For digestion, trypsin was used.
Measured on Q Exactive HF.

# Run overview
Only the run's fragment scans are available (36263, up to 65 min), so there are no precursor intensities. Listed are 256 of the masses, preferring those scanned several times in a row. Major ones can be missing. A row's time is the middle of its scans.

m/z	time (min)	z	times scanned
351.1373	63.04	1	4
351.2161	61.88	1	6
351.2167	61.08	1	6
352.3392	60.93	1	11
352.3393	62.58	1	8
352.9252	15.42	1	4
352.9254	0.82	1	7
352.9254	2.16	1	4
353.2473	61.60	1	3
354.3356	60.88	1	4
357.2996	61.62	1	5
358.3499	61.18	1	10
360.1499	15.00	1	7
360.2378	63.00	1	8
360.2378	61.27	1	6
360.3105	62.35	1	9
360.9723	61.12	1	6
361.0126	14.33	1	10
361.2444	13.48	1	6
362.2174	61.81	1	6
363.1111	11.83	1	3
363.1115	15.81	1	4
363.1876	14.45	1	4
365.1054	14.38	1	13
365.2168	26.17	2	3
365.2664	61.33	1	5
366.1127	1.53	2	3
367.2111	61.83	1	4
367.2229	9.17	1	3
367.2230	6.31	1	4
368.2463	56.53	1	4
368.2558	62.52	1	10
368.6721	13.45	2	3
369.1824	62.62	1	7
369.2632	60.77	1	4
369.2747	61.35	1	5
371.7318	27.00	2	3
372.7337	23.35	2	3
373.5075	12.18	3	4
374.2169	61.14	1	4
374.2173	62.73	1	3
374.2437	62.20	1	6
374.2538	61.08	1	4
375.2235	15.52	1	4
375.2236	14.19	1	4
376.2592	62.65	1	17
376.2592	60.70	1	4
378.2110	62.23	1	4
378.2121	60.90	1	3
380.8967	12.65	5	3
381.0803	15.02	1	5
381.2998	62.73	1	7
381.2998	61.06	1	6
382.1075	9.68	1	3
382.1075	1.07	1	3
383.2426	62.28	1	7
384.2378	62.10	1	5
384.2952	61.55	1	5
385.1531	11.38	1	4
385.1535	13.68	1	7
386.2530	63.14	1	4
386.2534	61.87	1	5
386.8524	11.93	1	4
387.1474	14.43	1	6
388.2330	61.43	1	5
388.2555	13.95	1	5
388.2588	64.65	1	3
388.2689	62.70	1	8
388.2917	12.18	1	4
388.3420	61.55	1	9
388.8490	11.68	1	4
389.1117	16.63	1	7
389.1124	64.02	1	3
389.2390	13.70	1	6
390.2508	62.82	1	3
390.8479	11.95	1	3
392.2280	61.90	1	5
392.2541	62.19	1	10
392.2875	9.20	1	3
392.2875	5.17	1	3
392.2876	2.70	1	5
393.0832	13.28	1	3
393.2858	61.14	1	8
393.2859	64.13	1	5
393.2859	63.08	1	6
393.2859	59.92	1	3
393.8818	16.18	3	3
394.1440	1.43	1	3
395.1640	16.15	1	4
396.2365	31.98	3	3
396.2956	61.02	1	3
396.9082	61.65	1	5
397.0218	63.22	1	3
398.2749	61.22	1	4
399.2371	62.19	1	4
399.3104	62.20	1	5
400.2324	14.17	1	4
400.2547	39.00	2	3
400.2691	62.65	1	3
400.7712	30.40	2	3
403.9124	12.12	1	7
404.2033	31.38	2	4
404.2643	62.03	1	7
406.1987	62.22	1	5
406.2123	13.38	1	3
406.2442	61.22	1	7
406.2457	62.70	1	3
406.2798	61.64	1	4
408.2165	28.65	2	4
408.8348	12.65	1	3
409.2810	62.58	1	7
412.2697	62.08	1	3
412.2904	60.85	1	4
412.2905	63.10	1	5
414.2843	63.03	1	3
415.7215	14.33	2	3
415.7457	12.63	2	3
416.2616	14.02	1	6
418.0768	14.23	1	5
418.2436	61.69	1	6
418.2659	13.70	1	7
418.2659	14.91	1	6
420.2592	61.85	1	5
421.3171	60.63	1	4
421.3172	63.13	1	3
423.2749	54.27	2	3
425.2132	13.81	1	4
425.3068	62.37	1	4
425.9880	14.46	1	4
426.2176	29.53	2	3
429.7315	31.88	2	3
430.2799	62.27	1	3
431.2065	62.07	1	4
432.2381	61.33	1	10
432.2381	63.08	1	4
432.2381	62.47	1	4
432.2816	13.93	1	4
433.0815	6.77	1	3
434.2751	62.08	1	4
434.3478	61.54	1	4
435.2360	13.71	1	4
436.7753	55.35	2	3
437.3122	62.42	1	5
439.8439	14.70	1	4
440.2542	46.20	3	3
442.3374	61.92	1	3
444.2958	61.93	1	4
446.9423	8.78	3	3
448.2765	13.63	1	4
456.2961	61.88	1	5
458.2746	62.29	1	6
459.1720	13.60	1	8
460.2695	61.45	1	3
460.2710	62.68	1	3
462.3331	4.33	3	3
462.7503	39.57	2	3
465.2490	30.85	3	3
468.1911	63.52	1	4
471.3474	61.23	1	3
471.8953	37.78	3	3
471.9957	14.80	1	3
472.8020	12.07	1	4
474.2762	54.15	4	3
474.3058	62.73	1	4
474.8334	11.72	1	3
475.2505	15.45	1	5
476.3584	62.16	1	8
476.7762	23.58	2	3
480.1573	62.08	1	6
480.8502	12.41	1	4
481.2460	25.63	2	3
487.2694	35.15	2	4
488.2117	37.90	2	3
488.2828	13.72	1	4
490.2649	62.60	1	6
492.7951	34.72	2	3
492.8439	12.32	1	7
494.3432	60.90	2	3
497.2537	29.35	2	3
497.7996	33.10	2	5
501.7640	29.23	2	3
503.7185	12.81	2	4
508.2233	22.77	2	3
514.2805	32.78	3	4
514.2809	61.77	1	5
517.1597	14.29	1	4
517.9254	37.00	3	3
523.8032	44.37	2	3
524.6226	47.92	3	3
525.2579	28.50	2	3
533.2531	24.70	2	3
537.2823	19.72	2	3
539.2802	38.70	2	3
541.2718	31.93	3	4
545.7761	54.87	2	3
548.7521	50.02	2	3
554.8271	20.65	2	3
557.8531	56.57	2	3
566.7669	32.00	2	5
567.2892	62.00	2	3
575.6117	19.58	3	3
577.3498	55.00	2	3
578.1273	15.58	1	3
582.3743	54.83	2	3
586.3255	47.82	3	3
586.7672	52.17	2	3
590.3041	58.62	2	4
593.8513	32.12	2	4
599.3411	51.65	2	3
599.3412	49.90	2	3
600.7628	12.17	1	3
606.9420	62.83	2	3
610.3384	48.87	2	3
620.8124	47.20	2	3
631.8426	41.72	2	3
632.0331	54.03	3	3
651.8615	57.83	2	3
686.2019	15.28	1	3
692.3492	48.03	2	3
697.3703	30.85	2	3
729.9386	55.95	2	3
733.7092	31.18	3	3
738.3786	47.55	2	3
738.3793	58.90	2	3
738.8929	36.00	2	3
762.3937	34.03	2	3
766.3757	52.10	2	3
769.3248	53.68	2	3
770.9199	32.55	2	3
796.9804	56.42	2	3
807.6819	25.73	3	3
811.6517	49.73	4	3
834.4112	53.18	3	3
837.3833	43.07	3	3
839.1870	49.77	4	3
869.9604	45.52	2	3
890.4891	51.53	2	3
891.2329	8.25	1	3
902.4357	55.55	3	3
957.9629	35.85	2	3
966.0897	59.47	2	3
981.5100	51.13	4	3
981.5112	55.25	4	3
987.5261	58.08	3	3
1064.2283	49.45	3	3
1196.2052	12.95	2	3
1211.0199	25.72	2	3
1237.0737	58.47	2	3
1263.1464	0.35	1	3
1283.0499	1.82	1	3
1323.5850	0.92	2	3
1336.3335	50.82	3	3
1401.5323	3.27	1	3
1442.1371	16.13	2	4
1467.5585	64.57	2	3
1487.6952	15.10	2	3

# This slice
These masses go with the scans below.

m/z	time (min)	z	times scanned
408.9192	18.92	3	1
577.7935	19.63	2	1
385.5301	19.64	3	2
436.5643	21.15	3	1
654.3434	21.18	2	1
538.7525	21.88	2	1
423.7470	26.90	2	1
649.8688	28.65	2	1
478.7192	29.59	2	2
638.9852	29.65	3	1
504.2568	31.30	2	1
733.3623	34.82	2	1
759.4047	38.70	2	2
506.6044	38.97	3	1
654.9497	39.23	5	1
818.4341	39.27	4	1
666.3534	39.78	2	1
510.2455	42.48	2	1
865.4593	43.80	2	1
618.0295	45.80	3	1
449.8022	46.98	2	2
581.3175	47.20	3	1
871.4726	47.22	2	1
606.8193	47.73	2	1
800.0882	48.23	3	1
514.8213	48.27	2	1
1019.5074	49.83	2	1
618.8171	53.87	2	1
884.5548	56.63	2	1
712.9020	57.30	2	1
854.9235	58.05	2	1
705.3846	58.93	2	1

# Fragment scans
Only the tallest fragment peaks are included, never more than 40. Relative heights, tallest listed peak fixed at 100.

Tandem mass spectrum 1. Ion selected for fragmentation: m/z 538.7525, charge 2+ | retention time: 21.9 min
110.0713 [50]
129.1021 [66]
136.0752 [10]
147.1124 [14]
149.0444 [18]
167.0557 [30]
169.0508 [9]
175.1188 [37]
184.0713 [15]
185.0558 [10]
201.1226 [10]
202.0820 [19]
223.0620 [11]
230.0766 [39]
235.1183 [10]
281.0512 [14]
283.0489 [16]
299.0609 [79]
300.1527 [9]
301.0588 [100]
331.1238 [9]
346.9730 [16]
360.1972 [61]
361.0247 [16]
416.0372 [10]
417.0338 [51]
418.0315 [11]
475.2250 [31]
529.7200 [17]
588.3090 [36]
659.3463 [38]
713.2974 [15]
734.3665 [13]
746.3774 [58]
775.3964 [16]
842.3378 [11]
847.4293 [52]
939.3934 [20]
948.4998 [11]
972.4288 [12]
Matches:
1. NDTSALDGQR - firm, 99%
Fragment ions: y1+ 175.12, a2+ 202.08, b2+ 230.08, ALD internal 300.15, b3+ 331.12, y3+ 360.20, y4+ 475.23, y5+ 588.31, y6+ 659.35, y7+ 746.38, y8+ 847.43

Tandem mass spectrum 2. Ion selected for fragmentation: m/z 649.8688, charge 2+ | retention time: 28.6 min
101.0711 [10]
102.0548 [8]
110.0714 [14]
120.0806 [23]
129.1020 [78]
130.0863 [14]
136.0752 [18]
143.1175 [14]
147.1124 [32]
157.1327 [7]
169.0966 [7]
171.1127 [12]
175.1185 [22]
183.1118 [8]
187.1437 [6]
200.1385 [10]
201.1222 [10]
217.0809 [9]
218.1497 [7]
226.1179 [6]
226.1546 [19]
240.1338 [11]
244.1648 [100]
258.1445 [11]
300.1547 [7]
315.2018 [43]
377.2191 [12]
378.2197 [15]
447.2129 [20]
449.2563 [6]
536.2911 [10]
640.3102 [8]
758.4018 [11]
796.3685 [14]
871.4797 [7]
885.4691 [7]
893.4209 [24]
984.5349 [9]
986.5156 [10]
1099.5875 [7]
Matches: not identified

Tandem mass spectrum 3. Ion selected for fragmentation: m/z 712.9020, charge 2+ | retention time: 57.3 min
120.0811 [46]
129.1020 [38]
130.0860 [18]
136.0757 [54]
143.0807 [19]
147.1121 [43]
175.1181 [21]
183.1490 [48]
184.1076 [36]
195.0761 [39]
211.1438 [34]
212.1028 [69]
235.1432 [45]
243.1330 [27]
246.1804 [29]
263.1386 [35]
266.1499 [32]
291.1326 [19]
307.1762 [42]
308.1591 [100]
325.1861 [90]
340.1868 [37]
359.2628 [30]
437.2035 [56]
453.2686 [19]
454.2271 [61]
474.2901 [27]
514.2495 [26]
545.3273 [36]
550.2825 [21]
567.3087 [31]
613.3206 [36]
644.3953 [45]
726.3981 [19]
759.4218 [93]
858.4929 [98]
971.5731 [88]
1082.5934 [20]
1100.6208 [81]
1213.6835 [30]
Matches:
1. NPLELVDVADLVK - firm, 99%
Fragment ions: y1-H2O+ 129.10, y1-NH3+ 130.09, y1+ 147.11, PL-CO internal 183.15, a2+ 184.11, b2-NH3+ 195.08, PL internal 211.14, b2+ 212.10, LE internal 243.13, y2+ 246.18, b3-H2O+ 307.18, b3-NH3+ 308.16, b3+ 325.19, PLE internal 340.19, y3+ 359.26, b4-NH3+ 437.20, PLEL internal 453.27, b4+ 454.23, y4+ 474.29, y5+ 545.33, b5-NH3+ 550.28, b5+ 567.31, y6+ 644.40, y7+ 759.42, y8+ 858.49, y9+ 971.57, y10+ 1100.62

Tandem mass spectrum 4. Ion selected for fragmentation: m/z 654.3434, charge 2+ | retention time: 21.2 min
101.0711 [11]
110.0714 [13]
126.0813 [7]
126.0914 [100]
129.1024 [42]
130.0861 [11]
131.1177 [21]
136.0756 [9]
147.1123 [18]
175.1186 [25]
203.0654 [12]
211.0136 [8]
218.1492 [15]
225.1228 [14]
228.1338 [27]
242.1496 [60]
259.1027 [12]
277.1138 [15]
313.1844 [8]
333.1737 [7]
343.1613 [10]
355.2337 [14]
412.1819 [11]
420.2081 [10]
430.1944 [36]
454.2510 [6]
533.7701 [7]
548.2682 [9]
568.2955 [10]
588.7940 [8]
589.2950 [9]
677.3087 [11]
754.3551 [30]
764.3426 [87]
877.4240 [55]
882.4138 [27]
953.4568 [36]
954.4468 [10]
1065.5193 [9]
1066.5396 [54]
Matches:
1. IQLAQGENHAAR - firm, 99%
Fragment ions: imm. Q 101.07, imm. H 110.07, y1+ 175.12, b2-NH3+ 225.12, b2+ 242.15, QLA internal 313.18, b3+ 355.23, y4+ 454.25, y10++ 533.77, y5+ 568.30, y11-H2O++ 588.79, y11-NH3++ 589.30, y7+ 754.36, y8+ 882.41, y9+ 953.46, y10+ 1066.54

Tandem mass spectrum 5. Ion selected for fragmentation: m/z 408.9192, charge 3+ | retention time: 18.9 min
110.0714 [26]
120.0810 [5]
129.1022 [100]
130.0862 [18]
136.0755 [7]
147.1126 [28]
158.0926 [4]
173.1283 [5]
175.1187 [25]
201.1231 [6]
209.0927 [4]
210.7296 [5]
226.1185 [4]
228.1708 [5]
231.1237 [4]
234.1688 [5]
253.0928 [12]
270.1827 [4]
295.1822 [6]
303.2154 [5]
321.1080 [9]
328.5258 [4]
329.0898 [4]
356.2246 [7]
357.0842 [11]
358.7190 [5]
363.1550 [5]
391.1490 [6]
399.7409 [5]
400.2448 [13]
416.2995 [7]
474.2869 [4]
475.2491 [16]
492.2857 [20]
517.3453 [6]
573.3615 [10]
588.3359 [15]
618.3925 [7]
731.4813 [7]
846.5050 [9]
Matches:
1. LKHDITTLKR - firm, 99%
Fragment ions: imm. H 110.07, y1-NH3+ 158.09, y1+ 175.12, y2+ 303.22, y8+++ 328.53, y3+ 416.30, y8++ 492.29, y4+ 517.35, y5+ 618.39, y6+ 731.48, y7+ 846.51

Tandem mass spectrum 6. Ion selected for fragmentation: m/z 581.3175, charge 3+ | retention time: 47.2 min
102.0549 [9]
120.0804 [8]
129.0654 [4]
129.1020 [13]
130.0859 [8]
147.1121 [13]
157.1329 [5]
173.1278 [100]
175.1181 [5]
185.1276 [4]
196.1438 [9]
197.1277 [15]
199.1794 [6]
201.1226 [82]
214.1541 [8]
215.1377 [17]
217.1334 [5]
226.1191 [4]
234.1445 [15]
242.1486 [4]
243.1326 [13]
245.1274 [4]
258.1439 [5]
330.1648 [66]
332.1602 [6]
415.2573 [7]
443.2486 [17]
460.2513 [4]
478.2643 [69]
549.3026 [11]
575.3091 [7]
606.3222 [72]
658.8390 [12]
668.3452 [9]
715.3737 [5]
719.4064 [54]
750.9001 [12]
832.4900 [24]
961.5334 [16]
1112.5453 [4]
Matches:
1. QIALALRDEVEDLEK - good, 90%
Fragment ions: imm. E 102.05, y1-H2O+ 129.10, y1-NH3+ 130.09, y1+ 147.11, a2+ 214.15, b2+ 242.15, y2-H2O+ 258.14, parent-H2O+++ 575.31, y11++ 658.84, b12-H2O++ 668.35, y12++ 715.37, y13++ 750.90
Probable co-eluting peptide: SLEIIGAPFSK (2+), giving b2+ 201.12, y2+ 234.14, b3+ 330.16, b4+ 443.25, y4+ 478.26, y5+ 549.30, y6+ 606.32, y7+ 719.41, y8+ 832.49, y9+ 961.53

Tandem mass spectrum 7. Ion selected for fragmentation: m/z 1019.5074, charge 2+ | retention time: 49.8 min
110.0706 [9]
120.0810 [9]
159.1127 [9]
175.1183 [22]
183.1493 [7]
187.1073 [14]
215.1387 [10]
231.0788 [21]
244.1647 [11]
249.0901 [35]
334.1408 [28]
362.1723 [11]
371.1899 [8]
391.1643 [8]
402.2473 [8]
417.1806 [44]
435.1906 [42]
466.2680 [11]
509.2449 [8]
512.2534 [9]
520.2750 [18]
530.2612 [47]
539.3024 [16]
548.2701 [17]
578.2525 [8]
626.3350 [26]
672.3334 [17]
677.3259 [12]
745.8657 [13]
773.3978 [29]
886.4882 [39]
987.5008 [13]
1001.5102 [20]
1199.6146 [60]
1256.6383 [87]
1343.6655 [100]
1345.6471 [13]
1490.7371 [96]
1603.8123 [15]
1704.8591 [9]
Matches:
1. SVM(ox)TLFSGPTDIFSHQVR - firm, 99%
Fragment ions: imm. H 110.07, imm. F 120.08, a2+ 159.11, y1+ 175.12, b2+ 187.11, TL internal 215.14, M(ox)T-H2O internal 231.08, M(ox)T internal 249.09, b3+ 334.14, M(ox)TL internal 362.17, b4-CH4SO+ 371.19, y3+ 402.25, b4-H2O+ 417.18, b4+ 435.19, a5+ 520.28, b5-H2O+ 530.26, y4+ 539.30, b5+ 548.27, y5+ 626.34, y12++ 672.33, b6-H2O+ 677.33, y13++ 745.87, y6+ 773.40, y7+ 886.49, parent-CH4SO++ 987.50, y8+ 1001.51, y10+ 1199.61, y11+ 1256.64, y12+ 1343.67, y13+ 1490.74, y14+ 1603.81, y15+ 1704.86

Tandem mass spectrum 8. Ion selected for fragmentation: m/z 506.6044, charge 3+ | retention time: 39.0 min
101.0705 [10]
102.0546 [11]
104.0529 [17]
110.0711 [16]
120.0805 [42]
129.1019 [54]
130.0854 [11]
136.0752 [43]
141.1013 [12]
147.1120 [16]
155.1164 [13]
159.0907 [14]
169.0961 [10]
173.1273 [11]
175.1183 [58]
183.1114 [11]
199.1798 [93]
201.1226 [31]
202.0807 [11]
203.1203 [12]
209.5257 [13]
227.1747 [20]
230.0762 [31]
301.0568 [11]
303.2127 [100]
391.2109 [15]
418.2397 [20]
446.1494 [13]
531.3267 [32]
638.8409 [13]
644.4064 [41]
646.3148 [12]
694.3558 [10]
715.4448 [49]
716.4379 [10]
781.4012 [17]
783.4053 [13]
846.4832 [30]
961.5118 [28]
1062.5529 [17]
Matches:
1. LLNDTDMAIIDKR - firm, 99%
Fragment ions: imm. M 104.05, y1+ 175.12, a2+ 199.18, ND-CO internal 202.08, b2+ 227.17, ND internal 230.08, y2+ 303.21, y3+ 418.24, NDTD internal 446.15, y4+ 531.33, y5+ 644.41, y11++ 646.31, y6+ 715.44, y7+ 846.48, y8+ 961.51, y9+ 1062.55

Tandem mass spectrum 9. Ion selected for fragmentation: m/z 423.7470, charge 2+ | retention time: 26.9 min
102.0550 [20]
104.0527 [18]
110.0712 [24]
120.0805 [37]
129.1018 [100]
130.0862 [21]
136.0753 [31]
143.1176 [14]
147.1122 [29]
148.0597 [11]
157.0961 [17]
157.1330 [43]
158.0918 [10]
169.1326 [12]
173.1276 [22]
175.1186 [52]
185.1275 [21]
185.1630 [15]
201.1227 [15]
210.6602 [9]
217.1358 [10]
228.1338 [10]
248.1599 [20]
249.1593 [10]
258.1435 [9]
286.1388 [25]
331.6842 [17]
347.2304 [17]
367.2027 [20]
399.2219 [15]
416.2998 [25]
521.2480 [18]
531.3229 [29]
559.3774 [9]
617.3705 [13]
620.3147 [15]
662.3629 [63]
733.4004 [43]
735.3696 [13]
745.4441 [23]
Matches:
1. LAMDLKR - good, 95%
Fragment ions: imm. M 104.05, a2+ 157.13, y1-NH3+ 158.09, y1+ 175.12, b2+ 185.13, y5++ 331.68, y6++ 367.20, y3+ 416.30, y4+ 531.32, y5+ 662.36, y6+ 733.40

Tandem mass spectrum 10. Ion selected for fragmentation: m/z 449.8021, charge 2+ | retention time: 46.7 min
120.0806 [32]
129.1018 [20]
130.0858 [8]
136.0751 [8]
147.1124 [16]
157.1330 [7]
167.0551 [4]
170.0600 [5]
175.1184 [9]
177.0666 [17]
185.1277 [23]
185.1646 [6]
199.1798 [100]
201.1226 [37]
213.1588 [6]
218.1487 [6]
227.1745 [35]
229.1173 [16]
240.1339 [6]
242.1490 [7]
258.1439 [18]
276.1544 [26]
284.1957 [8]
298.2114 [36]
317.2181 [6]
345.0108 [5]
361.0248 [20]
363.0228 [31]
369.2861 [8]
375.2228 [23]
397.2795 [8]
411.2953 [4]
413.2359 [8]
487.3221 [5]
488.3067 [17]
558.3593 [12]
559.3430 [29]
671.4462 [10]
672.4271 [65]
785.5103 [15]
Matches:
1. LLLAILDK - good, 85%
2. LLLAIIDK - speculative, 5%
3. LIIALLDK - speculative, 5%
Fragment ions (first sequence): y1-H2O+ 129.10, y1-NH3+ 130.09, y1+ 147.11, LA-CO internal 157.13, LA internal 185.13, a2+ 199.18, b2+ 227.17, LLA internal 298.21, y3+ 375.22, b4+ 411.30, y4+ 488.31, y5+ 559.34, y6+ 672.43, y7+ 785.51
Probable co-eluting peptide: DLLAGIVAK (2+), giving y2+ 218.15, b2+ 229.12, y3+ 317.22, b4+ 413.24, y5+ 487.32, y6+ 558.36, y7+ 671.45

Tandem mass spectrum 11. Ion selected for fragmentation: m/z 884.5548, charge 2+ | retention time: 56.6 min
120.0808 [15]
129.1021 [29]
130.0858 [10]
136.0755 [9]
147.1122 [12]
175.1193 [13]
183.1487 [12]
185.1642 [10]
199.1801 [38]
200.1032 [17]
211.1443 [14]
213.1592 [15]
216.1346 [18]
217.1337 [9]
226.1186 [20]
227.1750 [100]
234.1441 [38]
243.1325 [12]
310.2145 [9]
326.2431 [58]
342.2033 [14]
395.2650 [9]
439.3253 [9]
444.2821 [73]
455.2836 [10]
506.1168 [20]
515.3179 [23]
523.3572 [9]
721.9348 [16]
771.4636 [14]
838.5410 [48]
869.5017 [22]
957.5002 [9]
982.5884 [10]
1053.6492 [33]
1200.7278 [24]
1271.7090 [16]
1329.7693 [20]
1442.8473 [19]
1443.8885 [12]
Matches:
1. LLVLEFSKPLLAPLSK - firm, 99%
Fragment ions: imm. F 120.08, y1-H2O+ 129.10, y1-NH3+ 130.09, y1+ 147.11, PL-CO internal 183.15, LV-CO internal 185.16, a2+ 199.18, PL internal 211.14, LV internal 213.16, y2-H2O+ 216.13, b2+ 227.18, y2+ 234.14, LE internal 243.13, b3+ 326.24, VLE internal 342.20, PLLA internal 395.27, b4+ 439.33, y4+ 444.28, LVLE internal 455.28, y5+ 515.32, y13++ 721.93, y14++ 771.46, y8+ 838.54, y10+ 1053.65, y11+ 1200.73, y12+ 1329.77, y13+ 1442.85

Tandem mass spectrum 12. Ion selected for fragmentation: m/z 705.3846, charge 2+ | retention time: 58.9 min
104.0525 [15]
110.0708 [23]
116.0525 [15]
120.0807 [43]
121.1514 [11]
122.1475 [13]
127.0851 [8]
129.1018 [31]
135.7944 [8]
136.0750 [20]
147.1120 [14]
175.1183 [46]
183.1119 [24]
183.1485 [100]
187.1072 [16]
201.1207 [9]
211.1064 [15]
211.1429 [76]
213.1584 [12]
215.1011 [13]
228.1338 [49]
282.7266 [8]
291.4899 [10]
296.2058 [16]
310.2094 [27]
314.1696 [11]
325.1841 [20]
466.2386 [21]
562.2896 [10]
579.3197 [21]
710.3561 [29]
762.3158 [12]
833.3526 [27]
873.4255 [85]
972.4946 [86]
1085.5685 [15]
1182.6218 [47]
Matches:
1. LNPIVYMISGFR - firm, 99%
Fragment ions: imm. M 104.05, imm. F 120.08, imm. Y 136.08, y1+ 175.12, IS-H2O internal 183.11, PI-CO internal 183.15, IS internal 201.12, b2-NH3+ 211.11, PI internal 211.14, IV internal 213.16, b2+ 228.13, PIV internal 310.21, b3+ 325.18, y4+ 466.24, y5-NH3+ 562.29, y5+ 579.32, y6+ 710.36, y7+ 873.43, y8+ 972.49, y9+ 1085.57, y10+ 1182.62

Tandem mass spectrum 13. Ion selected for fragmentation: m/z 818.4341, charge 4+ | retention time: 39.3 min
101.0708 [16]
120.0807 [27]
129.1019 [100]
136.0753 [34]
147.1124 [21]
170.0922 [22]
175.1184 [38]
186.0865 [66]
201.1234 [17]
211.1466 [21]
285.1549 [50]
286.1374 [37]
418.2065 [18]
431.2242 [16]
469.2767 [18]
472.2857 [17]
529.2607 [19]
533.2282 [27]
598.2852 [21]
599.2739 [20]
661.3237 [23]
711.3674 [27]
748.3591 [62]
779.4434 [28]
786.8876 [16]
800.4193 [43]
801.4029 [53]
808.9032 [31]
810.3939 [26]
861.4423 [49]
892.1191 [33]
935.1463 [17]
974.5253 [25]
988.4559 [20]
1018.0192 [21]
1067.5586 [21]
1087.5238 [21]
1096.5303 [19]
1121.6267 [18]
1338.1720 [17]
Matches: unidentified

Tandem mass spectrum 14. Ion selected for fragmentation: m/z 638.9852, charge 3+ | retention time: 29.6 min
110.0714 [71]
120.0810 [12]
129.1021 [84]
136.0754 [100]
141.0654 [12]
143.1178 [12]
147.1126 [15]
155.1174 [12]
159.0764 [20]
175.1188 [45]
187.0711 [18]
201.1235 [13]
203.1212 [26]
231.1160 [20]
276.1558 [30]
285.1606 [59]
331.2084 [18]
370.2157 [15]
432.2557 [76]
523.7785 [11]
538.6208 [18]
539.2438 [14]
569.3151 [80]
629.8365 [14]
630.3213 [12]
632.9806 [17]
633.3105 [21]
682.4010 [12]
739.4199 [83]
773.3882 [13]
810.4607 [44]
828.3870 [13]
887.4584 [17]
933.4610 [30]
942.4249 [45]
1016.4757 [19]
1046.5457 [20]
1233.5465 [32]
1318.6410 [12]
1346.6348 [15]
Matches:
1. GEDLREQNYAGIHTVGR - firm, 99%
Fragment ions: imm. H 110.07, imm. Y 136.08, a2+ 159.08, y1+ 175.12, b2+ 187.07, TV internal 201.12, y5-H2O++ 276.16, y5++ 285.16, y3+ 331.21, y7++ 370.22, y4+ 432.26, y14+++ 538.62, y5+ 569.32, parent-H2O+++ 632.98, parent-NH3+++ 633.31, y6+ 682.40, y7+ 739.42, y8+ 810.46, b7+ 828.39, b8+ 942.42, b11+ 1233.55, a12+ 1318.64, b12+ 1346.63

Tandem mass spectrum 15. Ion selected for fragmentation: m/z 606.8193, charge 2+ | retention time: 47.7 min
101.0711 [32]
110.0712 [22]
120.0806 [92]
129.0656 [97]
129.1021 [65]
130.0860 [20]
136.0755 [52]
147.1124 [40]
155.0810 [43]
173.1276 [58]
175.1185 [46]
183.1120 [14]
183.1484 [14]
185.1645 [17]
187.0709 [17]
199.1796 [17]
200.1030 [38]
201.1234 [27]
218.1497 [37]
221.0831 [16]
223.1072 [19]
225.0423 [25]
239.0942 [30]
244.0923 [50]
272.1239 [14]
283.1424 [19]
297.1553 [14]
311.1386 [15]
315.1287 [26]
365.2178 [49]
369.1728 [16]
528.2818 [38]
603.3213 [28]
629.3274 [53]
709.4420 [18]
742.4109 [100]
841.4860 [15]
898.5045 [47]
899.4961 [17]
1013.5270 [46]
Matches:
1. AGADGVLTYFAK - firm, 99%
Fragment ions: a2+ 101.07, imm. F 120.08, b2+ 129.07, y1-H2O+ 129.10, y1-NH3+ 130.09, imm. Y 136.08, y1+ 147.11, AD internal 187.07, b3+ 200.10, y2-NH3+ 201.12, y2+ 218.15, GAD internal 244.09, DGV internal 272.12, YF-CO internal 283.14, YF internal 311.14, b4+ 315.13, y3+ 365.22, y4+ 528.28, y5+ 629.33, y6+ 742.41, y7+ 841.49, y8+ 898.50, y9+ 1013.53

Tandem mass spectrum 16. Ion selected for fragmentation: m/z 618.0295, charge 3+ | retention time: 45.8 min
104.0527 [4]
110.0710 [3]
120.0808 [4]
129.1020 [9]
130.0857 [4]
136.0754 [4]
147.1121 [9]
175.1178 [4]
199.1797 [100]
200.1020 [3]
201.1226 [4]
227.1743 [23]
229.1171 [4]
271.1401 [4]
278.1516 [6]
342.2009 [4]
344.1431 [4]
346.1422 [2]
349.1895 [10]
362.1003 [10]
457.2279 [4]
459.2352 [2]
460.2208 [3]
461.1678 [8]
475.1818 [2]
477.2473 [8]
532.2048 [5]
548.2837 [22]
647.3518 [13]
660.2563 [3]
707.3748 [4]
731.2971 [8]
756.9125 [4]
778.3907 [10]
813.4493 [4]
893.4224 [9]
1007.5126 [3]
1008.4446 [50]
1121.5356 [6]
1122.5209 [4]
Matches:
1. LLLVTPRPGTLSPWSSK - fair, 70%
Fragment ions: y1-H2O+ 129.10, y1-NH3+ 130.09, y1+ 147.11, a2+ 199.18, b2+ 227.17, y13++ 707.37, y14++ 756.91, y15++ 813.45
Probable co-eluting peptide: LIDDMVAQAMK (2+), giving y2+ 278.15, b3+ 342.20, y3+ 349.19, b4+ 457.23, y4+ 477.25, y5+ 548.28, y6+ 647.35, y7+ 778.39, y8+ 893.42, y9+ 1008.44

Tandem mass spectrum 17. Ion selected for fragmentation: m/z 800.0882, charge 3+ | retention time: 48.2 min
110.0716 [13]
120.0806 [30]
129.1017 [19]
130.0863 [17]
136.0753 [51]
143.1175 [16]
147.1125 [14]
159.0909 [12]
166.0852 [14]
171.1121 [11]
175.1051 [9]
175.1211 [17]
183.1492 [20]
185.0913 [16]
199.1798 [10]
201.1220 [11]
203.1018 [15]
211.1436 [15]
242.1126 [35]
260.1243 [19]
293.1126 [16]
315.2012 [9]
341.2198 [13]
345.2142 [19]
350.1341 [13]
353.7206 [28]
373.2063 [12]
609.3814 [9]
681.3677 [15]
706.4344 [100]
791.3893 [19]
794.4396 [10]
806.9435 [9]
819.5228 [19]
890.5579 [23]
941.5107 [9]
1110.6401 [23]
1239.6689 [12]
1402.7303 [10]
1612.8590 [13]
Matches:
1. ALRDQLQEGEFGLFLGTAHPAK - tentative, 60%
Fragment ions: imm. H 110.07, imm. F 120.08, y1-H2O+ 129.10, y1-NH3+ 130.09, y1+ 147.11, y2-NH3+ 201.12, y3+ 315.20, y7+ 681.37, y8+ 794.44, y9+ 941.51
Probable co-eluting peptide: TTGIVM(ox)DSGDGVTHTVPIYEGYALPHAILR (4+), giving b2+ 203.10, b3+ 260.12, b4+ 373.21, y5+ 609.38, y6+ 706.43, y8+ 890.56, y10+ 1110.64

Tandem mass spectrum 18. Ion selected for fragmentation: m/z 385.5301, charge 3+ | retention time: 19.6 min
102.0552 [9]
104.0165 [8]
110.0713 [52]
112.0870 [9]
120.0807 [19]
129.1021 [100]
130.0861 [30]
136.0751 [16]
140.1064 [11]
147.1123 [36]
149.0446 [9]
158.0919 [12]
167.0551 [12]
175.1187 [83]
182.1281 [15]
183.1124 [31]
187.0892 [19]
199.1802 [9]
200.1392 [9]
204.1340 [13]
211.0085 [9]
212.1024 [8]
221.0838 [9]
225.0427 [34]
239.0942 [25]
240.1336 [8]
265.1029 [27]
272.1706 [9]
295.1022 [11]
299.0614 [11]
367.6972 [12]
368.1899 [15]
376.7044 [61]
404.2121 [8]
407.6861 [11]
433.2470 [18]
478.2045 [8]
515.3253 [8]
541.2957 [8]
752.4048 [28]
Matches:
1. QVIDASHAEGK - good, 90%
Fragment ions: imm. E 102.06, imm. H 110.07, y1-H2O+ 129.10, y1-NH3+ 130.09, y1+ 147.11, a2+ 200.14, y2+ 204.13, y4+ 404.21, y8++ 407.69

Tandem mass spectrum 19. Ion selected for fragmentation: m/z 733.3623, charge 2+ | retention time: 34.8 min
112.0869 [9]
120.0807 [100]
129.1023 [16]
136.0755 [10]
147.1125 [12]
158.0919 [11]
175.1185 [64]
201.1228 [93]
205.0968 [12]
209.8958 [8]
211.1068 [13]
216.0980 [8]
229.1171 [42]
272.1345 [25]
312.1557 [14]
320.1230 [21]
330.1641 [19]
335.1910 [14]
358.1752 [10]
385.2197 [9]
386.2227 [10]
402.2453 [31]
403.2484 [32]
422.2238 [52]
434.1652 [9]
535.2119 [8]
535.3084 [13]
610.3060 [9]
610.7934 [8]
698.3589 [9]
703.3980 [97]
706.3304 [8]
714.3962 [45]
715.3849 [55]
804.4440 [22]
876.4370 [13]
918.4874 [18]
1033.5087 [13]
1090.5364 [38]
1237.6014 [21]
Matches:
1. EVFGDNTPAISSTK - firm, 99%
Fragment ions: imm. F 120.08, y1-H2O+ 129.10, y1+ 147.11, a2+ 201.12, FG internal 205.10, b2-H2O+ 211.11, NT internal 216.10, b2+ 229.12, FGD internal 320.12, y3+ 335.19, b3-H2O+ 358.18, y4+ 422.22, FGDN internal 434.17, y5+ 535.31, y12-H2O++ 610.31, y12-NH3++ 610.79, y7+ 703.40, y8+ 804.44, y9+ 918.49, y10+ 1033.51, y11+ 1090.54, y12+ 1237.60

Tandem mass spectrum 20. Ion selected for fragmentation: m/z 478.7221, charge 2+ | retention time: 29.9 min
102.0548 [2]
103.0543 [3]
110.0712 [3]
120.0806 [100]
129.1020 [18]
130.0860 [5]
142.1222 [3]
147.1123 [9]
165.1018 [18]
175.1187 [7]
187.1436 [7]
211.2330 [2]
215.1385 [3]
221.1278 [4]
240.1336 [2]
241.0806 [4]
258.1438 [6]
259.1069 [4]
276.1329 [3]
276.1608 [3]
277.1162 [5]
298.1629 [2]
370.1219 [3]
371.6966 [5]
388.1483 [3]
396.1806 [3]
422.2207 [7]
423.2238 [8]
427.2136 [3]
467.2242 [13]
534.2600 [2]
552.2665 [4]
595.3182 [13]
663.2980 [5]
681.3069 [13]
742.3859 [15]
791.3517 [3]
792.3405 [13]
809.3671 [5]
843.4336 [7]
Matches:
1. FQEEFEK - firm, 99%
Fragment ions: imm. E 102.05, imm. F 120.08, y1-H2O+ 129.10, y1-NH3+ 130.09, y1+ 147.11, y2-H2O+ 258.14, b2-NH3+ 259.11, b2+ 276.13, EF internal 277.12, b3-NH3+ 388.15, y6-H2O++ 396.18, y3+ 423.22, y4-H2O+ 534.26, y4+ 552.27, y5-H2O+ 663.30, y5+ 681.31, y6-H2O+ 791.35, y6-NH3+ 792.34, y6+ 809.37

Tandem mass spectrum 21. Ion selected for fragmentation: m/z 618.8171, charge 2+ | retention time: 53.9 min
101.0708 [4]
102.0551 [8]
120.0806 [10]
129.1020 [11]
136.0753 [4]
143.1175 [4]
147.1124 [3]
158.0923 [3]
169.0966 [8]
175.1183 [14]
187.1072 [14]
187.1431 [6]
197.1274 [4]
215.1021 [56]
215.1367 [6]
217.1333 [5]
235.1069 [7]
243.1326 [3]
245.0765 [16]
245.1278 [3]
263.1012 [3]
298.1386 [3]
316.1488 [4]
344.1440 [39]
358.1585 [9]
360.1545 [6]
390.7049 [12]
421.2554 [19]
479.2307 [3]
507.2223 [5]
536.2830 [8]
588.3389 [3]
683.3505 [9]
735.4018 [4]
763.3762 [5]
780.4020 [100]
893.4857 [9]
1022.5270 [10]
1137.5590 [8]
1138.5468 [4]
Matches:
1. VDELPFDFVR - firm, 99%
Fragment ions: imm. E 102.06, imm. F 120.08, y1-NH3+ 158.09, y1+ 175.12, a2+ 187.11, b2+ 215.10, EL-CO internal 215.14, PF-CO internal 217.13, FD-CO internal 235.11, EL internal 243.13, DE internal 245.08, PF internal 245.13, FD internal 263.10, a3+ 316.15, b3+ 344.14, DEL internal 358.16, PFD internal 360.15, y6++ 390.70, y3+ 421.26, PFDF internal 507.22, y4+ 536.28, y5+ 683.35, y6-NH3+ 763.38, y6+ 780.40, y7+ 893.49, y8+ 1022.53, y9+ 1137.56

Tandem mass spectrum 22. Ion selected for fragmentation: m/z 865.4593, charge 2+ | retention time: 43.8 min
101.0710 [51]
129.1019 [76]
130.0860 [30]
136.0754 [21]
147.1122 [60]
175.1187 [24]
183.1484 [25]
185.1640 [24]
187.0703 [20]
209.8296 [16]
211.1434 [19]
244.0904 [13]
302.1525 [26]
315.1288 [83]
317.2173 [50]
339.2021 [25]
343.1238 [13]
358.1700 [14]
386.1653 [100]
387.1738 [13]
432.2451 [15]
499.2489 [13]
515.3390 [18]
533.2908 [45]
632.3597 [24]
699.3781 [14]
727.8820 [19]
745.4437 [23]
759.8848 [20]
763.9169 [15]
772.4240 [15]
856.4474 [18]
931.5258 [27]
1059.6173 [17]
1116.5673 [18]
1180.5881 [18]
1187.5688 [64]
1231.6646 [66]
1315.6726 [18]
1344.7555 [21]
Matches:
1. ADQAIGDKWLVTDGLK - firm, 99%
Fragment ions: imm. Q 101.07, y1-H2O+ 129.10, y1-NH3+ 130.09, y1+ 147.11, b2+ 187.07, DQ internal 244.09, b3+ 315.13, y3+ 317.22, a4+ 358.17, b4+ 386.17, y4+ 432.25, b5+ 499.25, y5+ 533.29, y6+ 632.36, y7+ 745.44, y14-NH3++ 763.92, y14++ 772.42, parent-H2O++ 856.45, y8+ 931.53, y9+ 1059.62, b11-NH3+ 1180.59, y11+ 1231.66, y12+ 1344.76

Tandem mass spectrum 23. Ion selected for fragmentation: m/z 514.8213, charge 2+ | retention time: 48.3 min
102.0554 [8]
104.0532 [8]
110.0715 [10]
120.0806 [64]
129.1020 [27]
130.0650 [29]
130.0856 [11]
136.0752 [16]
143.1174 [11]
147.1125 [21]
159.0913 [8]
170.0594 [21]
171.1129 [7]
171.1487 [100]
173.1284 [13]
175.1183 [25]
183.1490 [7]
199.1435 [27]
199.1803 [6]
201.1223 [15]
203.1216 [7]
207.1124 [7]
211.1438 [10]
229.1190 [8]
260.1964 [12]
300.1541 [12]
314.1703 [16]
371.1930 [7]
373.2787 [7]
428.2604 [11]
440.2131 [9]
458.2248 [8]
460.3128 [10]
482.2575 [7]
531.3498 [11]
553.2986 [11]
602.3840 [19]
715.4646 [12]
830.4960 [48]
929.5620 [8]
Matches:
1. VVDLAASLLK - firm, 99%
Fragment ions: y1-H2O+ 129.10, y1-NH3+ 130.09, y1+ 147.11, a2+ 171.15, SL-CO internal 173.13, b2+ 199.14, SL internal 201.12, DL internal 229.12, y2+ 260.20, DLA internal 300.15, b3+ 314.17, DLAA internal 371.19, y3+ 373.28, y4+ 460.31, y5+ 531.35, y6+ 602.38, y7+ 715.46, y8+ 830.50, y9+ 929.56

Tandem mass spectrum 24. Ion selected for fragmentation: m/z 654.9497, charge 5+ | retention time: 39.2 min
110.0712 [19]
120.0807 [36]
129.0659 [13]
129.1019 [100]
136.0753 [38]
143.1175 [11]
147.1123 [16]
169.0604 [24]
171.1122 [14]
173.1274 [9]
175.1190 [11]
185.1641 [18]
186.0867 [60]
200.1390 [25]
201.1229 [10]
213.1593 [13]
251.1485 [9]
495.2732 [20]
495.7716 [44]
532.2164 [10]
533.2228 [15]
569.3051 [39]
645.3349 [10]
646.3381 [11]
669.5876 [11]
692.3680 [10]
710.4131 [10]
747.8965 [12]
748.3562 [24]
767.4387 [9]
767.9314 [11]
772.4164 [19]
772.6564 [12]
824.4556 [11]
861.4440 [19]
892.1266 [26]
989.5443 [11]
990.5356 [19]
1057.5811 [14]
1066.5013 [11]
Matches: unknown

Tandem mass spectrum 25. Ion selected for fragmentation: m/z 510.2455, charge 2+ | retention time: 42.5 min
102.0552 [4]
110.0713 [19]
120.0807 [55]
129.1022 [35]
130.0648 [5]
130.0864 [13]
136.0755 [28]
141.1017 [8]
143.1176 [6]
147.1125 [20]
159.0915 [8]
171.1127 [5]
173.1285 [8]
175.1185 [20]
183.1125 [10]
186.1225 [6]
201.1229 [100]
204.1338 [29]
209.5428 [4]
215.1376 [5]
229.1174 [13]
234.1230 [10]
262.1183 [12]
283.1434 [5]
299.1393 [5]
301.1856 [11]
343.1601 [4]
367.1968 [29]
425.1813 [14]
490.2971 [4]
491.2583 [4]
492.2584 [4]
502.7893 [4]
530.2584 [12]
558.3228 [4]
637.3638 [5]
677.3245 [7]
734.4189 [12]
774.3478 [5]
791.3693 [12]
Matches:
1. DLNFYYGK - firm, 99%
Fragment ions: imm. F 120.08, y1-H2O+ 129.10, y1-NH3+ 130.09, imm. Y 136.08, y1+ 147.11, y2-H2O+ 186.12, a2+ 201.12, y2+ 204.13, b2+ 229.12, NF-CO internal 234.12, NF internal 262.12, b3+ 343.16, y3+ 367.20, NFY internal 425.18, y4+ 530.26, y5+ 677.32, y6-NH3+ 774.35, y6+ 791.37

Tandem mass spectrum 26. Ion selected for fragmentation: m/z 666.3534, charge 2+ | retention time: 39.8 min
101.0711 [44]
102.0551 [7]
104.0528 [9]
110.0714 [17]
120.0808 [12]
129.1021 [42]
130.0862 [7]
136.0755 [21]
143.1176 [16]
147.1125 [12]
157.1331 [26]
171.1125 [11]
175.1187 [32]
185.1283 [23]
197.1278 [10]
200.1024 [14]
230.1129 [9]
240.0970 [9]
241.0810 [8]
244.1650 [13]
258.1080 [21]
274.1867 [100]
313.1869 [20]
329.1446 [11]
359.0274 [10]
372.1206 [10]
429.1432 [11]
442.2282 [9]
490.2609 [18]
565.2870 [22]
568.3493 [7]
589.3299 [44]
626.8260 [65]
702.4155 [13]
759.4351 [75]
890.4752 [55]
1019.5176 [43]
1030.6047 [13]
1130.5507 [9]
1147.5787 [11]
Matches:
1. LAQEMGIVTDVR - firm, 99%
Fragment ions: imm. Q 101.07, imm. E 102.06, imm. M 104.05, GI-CO internal 143.12, a2+ 157.13, GI internal 171.11, y1+ 175.12, b2+ 185.13, AQ internal 200.10, QE-CO internal 230.11, QE-H2O internal 240.10, QE internal 258.11, y2+ 274.19, b3+ 313.19, AQE internal 329.14, b4+ 442.23, y4+ 490.26, y10-H2O++ 565.29, y5+ 589.33, y6+ 702.42, y7+ 759.44, y8+ 890.48, y9+ 1019.52, y10-NH3+ 1130.55, y10+ 1147.58

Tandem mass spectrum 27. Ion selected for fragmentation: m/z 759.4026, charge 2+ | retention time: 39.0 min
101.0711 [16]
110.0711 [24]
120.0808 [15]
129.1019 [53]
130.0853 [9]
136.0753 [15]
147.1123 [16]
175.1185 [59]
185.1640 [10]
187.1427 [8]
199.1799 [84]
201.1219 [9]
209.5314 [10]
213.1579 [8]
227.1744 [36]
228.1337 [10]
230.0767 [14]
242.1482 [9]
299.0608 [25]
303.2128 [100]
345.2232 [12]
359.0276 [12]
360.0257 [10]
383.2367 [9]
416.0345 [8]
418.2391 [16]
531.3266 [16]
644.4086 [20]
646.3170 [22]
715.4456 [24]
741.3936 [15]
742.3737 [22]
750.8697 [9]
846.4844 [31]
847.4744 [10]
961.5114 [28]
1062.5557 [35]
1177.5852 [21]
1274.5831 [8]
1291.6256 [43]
The same neutral mass as scan 8, at another charge and at about the same time. Recurring here: scan 8's y3+, y4+, y5+, y6+, y7+, y8+, y9+ and y11++.
Matches:
1. LLNDTDMAIIDKR - firm, 99%
Fragment ions: y1+ 175.12, a2+ 199.18, b2+ 227.17, LN internal 228.13, ND internal 230.08, y2+ 303.21, y3+ 418.24, y4+ 531.33, y5+ 644.41, y11++ 646.32, y6+ 715.45, y7+ 846.48, y8+ 961.51, y9+ 1062.56, y10+ 1177.59, y11+ 1291.63

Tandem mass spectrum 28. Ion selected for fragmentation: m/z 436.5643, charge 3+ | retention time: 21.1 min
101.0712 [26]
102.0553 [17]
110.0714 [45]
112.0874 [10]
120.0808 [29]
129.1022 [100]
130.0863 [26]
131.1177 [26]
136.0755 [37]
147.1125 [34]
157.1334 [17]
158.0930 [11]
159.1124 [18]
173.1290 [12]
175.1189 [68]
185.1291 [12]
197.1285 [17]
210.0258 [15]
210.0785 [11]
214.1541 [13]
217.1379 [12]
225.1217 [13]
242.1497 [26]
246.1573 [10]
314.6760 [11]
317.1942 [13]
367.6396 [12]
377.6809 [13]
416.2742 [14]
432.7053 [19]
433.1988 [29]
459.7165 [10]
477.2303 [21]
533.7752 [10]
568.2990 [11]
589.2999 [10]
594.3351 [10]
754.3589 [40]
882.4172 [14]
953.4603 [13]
The same neutral mass as scan 4, at another charge and at about the same time. Shared peaks include scan 4's b2+, y1+, y5+, y7+, y8+, y9+ and y10++.
Matches:
1. IQLAQGENHAAR - firm, 99%
Fragment ions: imm. Q 101.07, imm. E 102.06, imm. H 110.07, imm. R-NH3 112.09, LA-CO internal 157.13, y1-NH3+ 158.09, y1+ 175.12, LA internal 185.13, a2+ 214.15, b2-NH3+ 225.12, b2+ 242.15, y2+ 246.16, y3+ 317.19, y7++ 377.68, y8-H2O++ 432.71, y8-NH3++ 433.20, y9++ 477.23, y10++ 533.78, y5+ 568.30, y11-NH3++ 589.30, b6-NH3+ 594.34, y7+ 754.36, y8+ 882.42, y9+ 953.46

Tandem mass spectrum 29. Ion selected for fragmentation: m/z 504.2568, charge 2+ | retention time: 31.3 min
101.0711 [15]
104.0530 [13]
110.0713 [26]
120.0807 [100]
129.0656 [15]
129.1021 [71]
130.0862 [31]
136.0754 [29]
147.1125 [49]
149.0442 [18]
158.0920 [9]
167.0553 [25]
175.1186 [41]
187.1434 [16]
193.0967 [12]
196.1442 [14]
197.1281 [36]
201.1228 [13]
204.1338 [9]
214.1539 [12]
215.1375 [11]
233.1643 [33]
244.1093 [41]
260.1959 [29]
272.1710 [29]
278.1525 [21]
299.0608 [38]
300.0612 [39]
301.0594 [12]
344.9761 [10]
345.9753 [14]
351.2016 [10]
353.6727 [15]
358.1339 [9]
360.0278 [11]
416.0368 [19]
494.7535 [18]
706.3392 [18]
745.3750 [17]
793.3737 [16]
Matches:
1. LTSPEEFGK - firm, 99%
Fragment ions: imm. F 120.08, y1-H2O+ 129.10, y1-NH3+ 130.09, y1+ 147.11, a2+ 187.14, b2-H2O+ 197.13, y2+ 204.13, b2+ 215.14, y3+ 351.20, y6++ 353.67, y6+ 706.34, y7+ 793.37

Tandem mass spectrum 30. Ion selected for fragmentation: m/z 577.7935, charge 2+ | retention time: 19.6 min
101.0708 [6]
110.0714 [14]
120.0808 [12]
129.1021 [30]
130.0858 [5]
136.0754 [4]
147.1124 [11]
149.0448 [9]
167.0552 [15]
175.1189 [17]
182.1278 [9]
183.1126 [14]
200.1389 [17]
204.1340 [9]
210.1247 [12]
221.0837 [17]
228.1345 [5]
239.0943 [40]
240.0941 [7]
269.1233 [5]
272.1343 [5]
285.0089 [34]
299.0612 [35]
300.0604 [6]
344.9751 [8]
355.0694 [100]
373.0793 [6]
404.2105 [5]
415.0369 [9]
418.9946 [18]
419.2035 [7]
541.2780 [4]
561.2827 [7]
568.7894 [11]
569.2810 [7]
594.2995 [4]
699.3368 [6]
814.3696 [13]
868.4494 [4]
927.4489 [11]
The same neutral mass as scan 18, in a different charge state and at about the same time. The peaks in common include scan 18's y1+, y2+ and y4+.
Matches:
1. QVIDASHAEGK - firm, 99%
Fragment ions: a1+ 101.07, imm. H 110.07, y1-H2O+ 129.10, y1-NH3+ 130.09, y1+ 147.11, a2+ 200.14, y2+ 204.13, b2-H2O+ 210.12, b2+ 228.13, y4+ 404.21, y5+ 541.28, parent-H2O++ 568.79, parent-NH3++ 569.28, y7+ 699.34, y8+ 814.37, y9+ 927.45

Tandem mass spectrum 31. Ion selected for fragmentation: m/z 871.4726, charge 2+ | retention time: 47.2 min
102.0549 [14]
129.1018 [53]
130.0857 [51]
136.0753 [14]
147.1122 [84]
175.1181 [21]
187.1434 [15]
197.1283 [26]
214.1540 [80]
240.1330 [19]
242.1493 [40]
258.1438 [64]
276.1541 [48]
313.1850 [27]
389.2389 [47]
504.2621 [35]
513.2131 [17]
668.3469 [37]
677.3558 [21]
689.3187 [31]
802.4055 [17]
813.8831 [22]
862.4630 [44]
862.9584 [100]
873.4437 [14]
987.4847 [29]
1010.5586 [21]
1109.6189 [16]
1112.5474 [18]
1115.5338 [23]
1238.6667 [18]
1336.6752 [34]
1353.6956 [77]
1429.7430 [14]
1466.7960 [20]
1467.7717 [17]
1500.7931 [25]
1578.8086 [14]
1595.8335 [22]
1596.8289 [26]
Matches:
1. QIALALRDEVEDLEK - firm, 99%
Fragment ions: imm. E 102.05, y1-H2O+ 129.10, y1-NH3+ 130.09, y1+ 147.11, a2+ 214.15, b2+ 242.15, y2-H2O+ 258.14, y2+ 276.15, b3+ 313.19, y3+ 389.24, y4+ 504.26, b12-H2O++ 668.35, b12++ 677.36, parent-H2O++ 862.46, parent-NH3++ 862.96, b9+ 1010.56, b10+ 1109.62, y9-NH3+ 1115.53, b11+ 1238.67, b12-NH3+ 1336.68, b12+ 1353.70, y12+ 1429.74, b13+ 1466.80, y13+ 1500.79, b14-NH3+ 1578.81, b14+ 1595.83, y14-NH3+ 1596.83

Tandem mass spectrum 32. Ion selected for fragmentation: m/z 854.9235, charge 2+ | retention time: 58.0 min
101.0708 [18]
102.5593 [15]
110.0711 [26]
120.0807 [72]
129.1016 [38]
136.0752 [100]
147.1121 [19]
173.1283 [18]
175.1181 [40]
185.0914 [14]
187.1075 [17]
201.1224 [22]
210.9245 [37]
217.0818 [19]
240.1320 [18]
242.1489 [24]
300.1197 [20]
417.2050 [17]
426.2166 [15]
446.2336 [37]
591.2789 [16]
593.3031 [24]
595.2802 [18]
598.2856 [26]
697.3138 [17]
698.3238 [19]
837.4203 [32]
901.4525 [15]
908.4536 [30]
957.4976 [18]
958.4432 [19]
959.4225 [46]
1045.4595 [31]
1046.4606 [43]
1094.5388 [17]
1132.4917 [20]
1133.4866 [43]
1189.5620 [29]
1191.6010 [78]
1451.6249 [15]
Matches:
1. VTTDTPWAMLFPSSR - firm, 99%
Fragment ions: imm. F 120.08, a2+ 173.13, y1+ 175.12, b2+ 201.12, y4+ 446.23, y5+ 593.30, y7+ 837.42, y8+ 908.45, y9+ 1094.54, y10+ 1191.60

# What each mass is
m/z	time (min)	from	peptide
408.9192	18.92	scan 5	LKHDITTLKR
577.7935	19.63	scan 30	QVIDASHAEGK
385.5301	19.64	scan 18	QVIDASHAEGK
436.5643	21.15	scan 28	IQLAQGENHAAR
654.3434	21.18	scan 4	IQLAQGENHAAR
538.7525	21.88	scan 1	NDTSALDGQR
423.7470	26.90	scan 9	LAMDLKR
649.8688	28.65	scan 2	unlabelled
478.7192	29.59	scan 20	FQEEFEK
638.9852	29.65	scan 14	GEDLREQNYAGIHTVGR
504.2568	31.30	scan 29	LTSPEEFGK
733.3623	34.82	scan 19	EVFGDNTPAISSTK
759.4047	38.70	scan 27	LLNDTDMAIIDKR
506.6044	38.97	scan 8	LLNDTDMAIIDKR
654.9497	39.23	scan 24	unlabelled
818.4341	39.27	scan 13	unlabelled
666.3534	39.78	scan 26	LAQEMGIVTDVR
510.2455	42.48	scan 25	DLNFYYGK
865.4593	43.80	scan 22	ADQAIGDKWLVTDGLK
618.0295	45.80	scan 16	LLLVTPRPGTLSPWSSK (uncertain)
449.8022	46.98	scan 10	LLLAILDK
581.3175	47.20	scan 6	QIALALRDEVEDLEK
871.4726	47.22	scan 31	QIALALRDEVEDLEK
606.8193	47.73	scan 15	AGADGVLTYFAK
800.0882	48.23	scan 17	ALRDQLQEGEFGLFLGTAHPAK (uncertain)
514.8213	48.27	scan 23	VVDLAASLLK
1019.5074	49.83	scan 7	SVM(ox)TLFSGPTDIFSHQVR
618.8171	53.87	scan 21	VDELPFDFVR
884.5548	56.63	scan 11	LLVLEFSKPLLAPLSK
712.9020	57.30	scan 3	NPLELVDVADLVK
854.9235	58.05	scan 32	VTTDTPWAMLFPSSR
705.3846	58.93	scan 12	LNPIVYMISGFR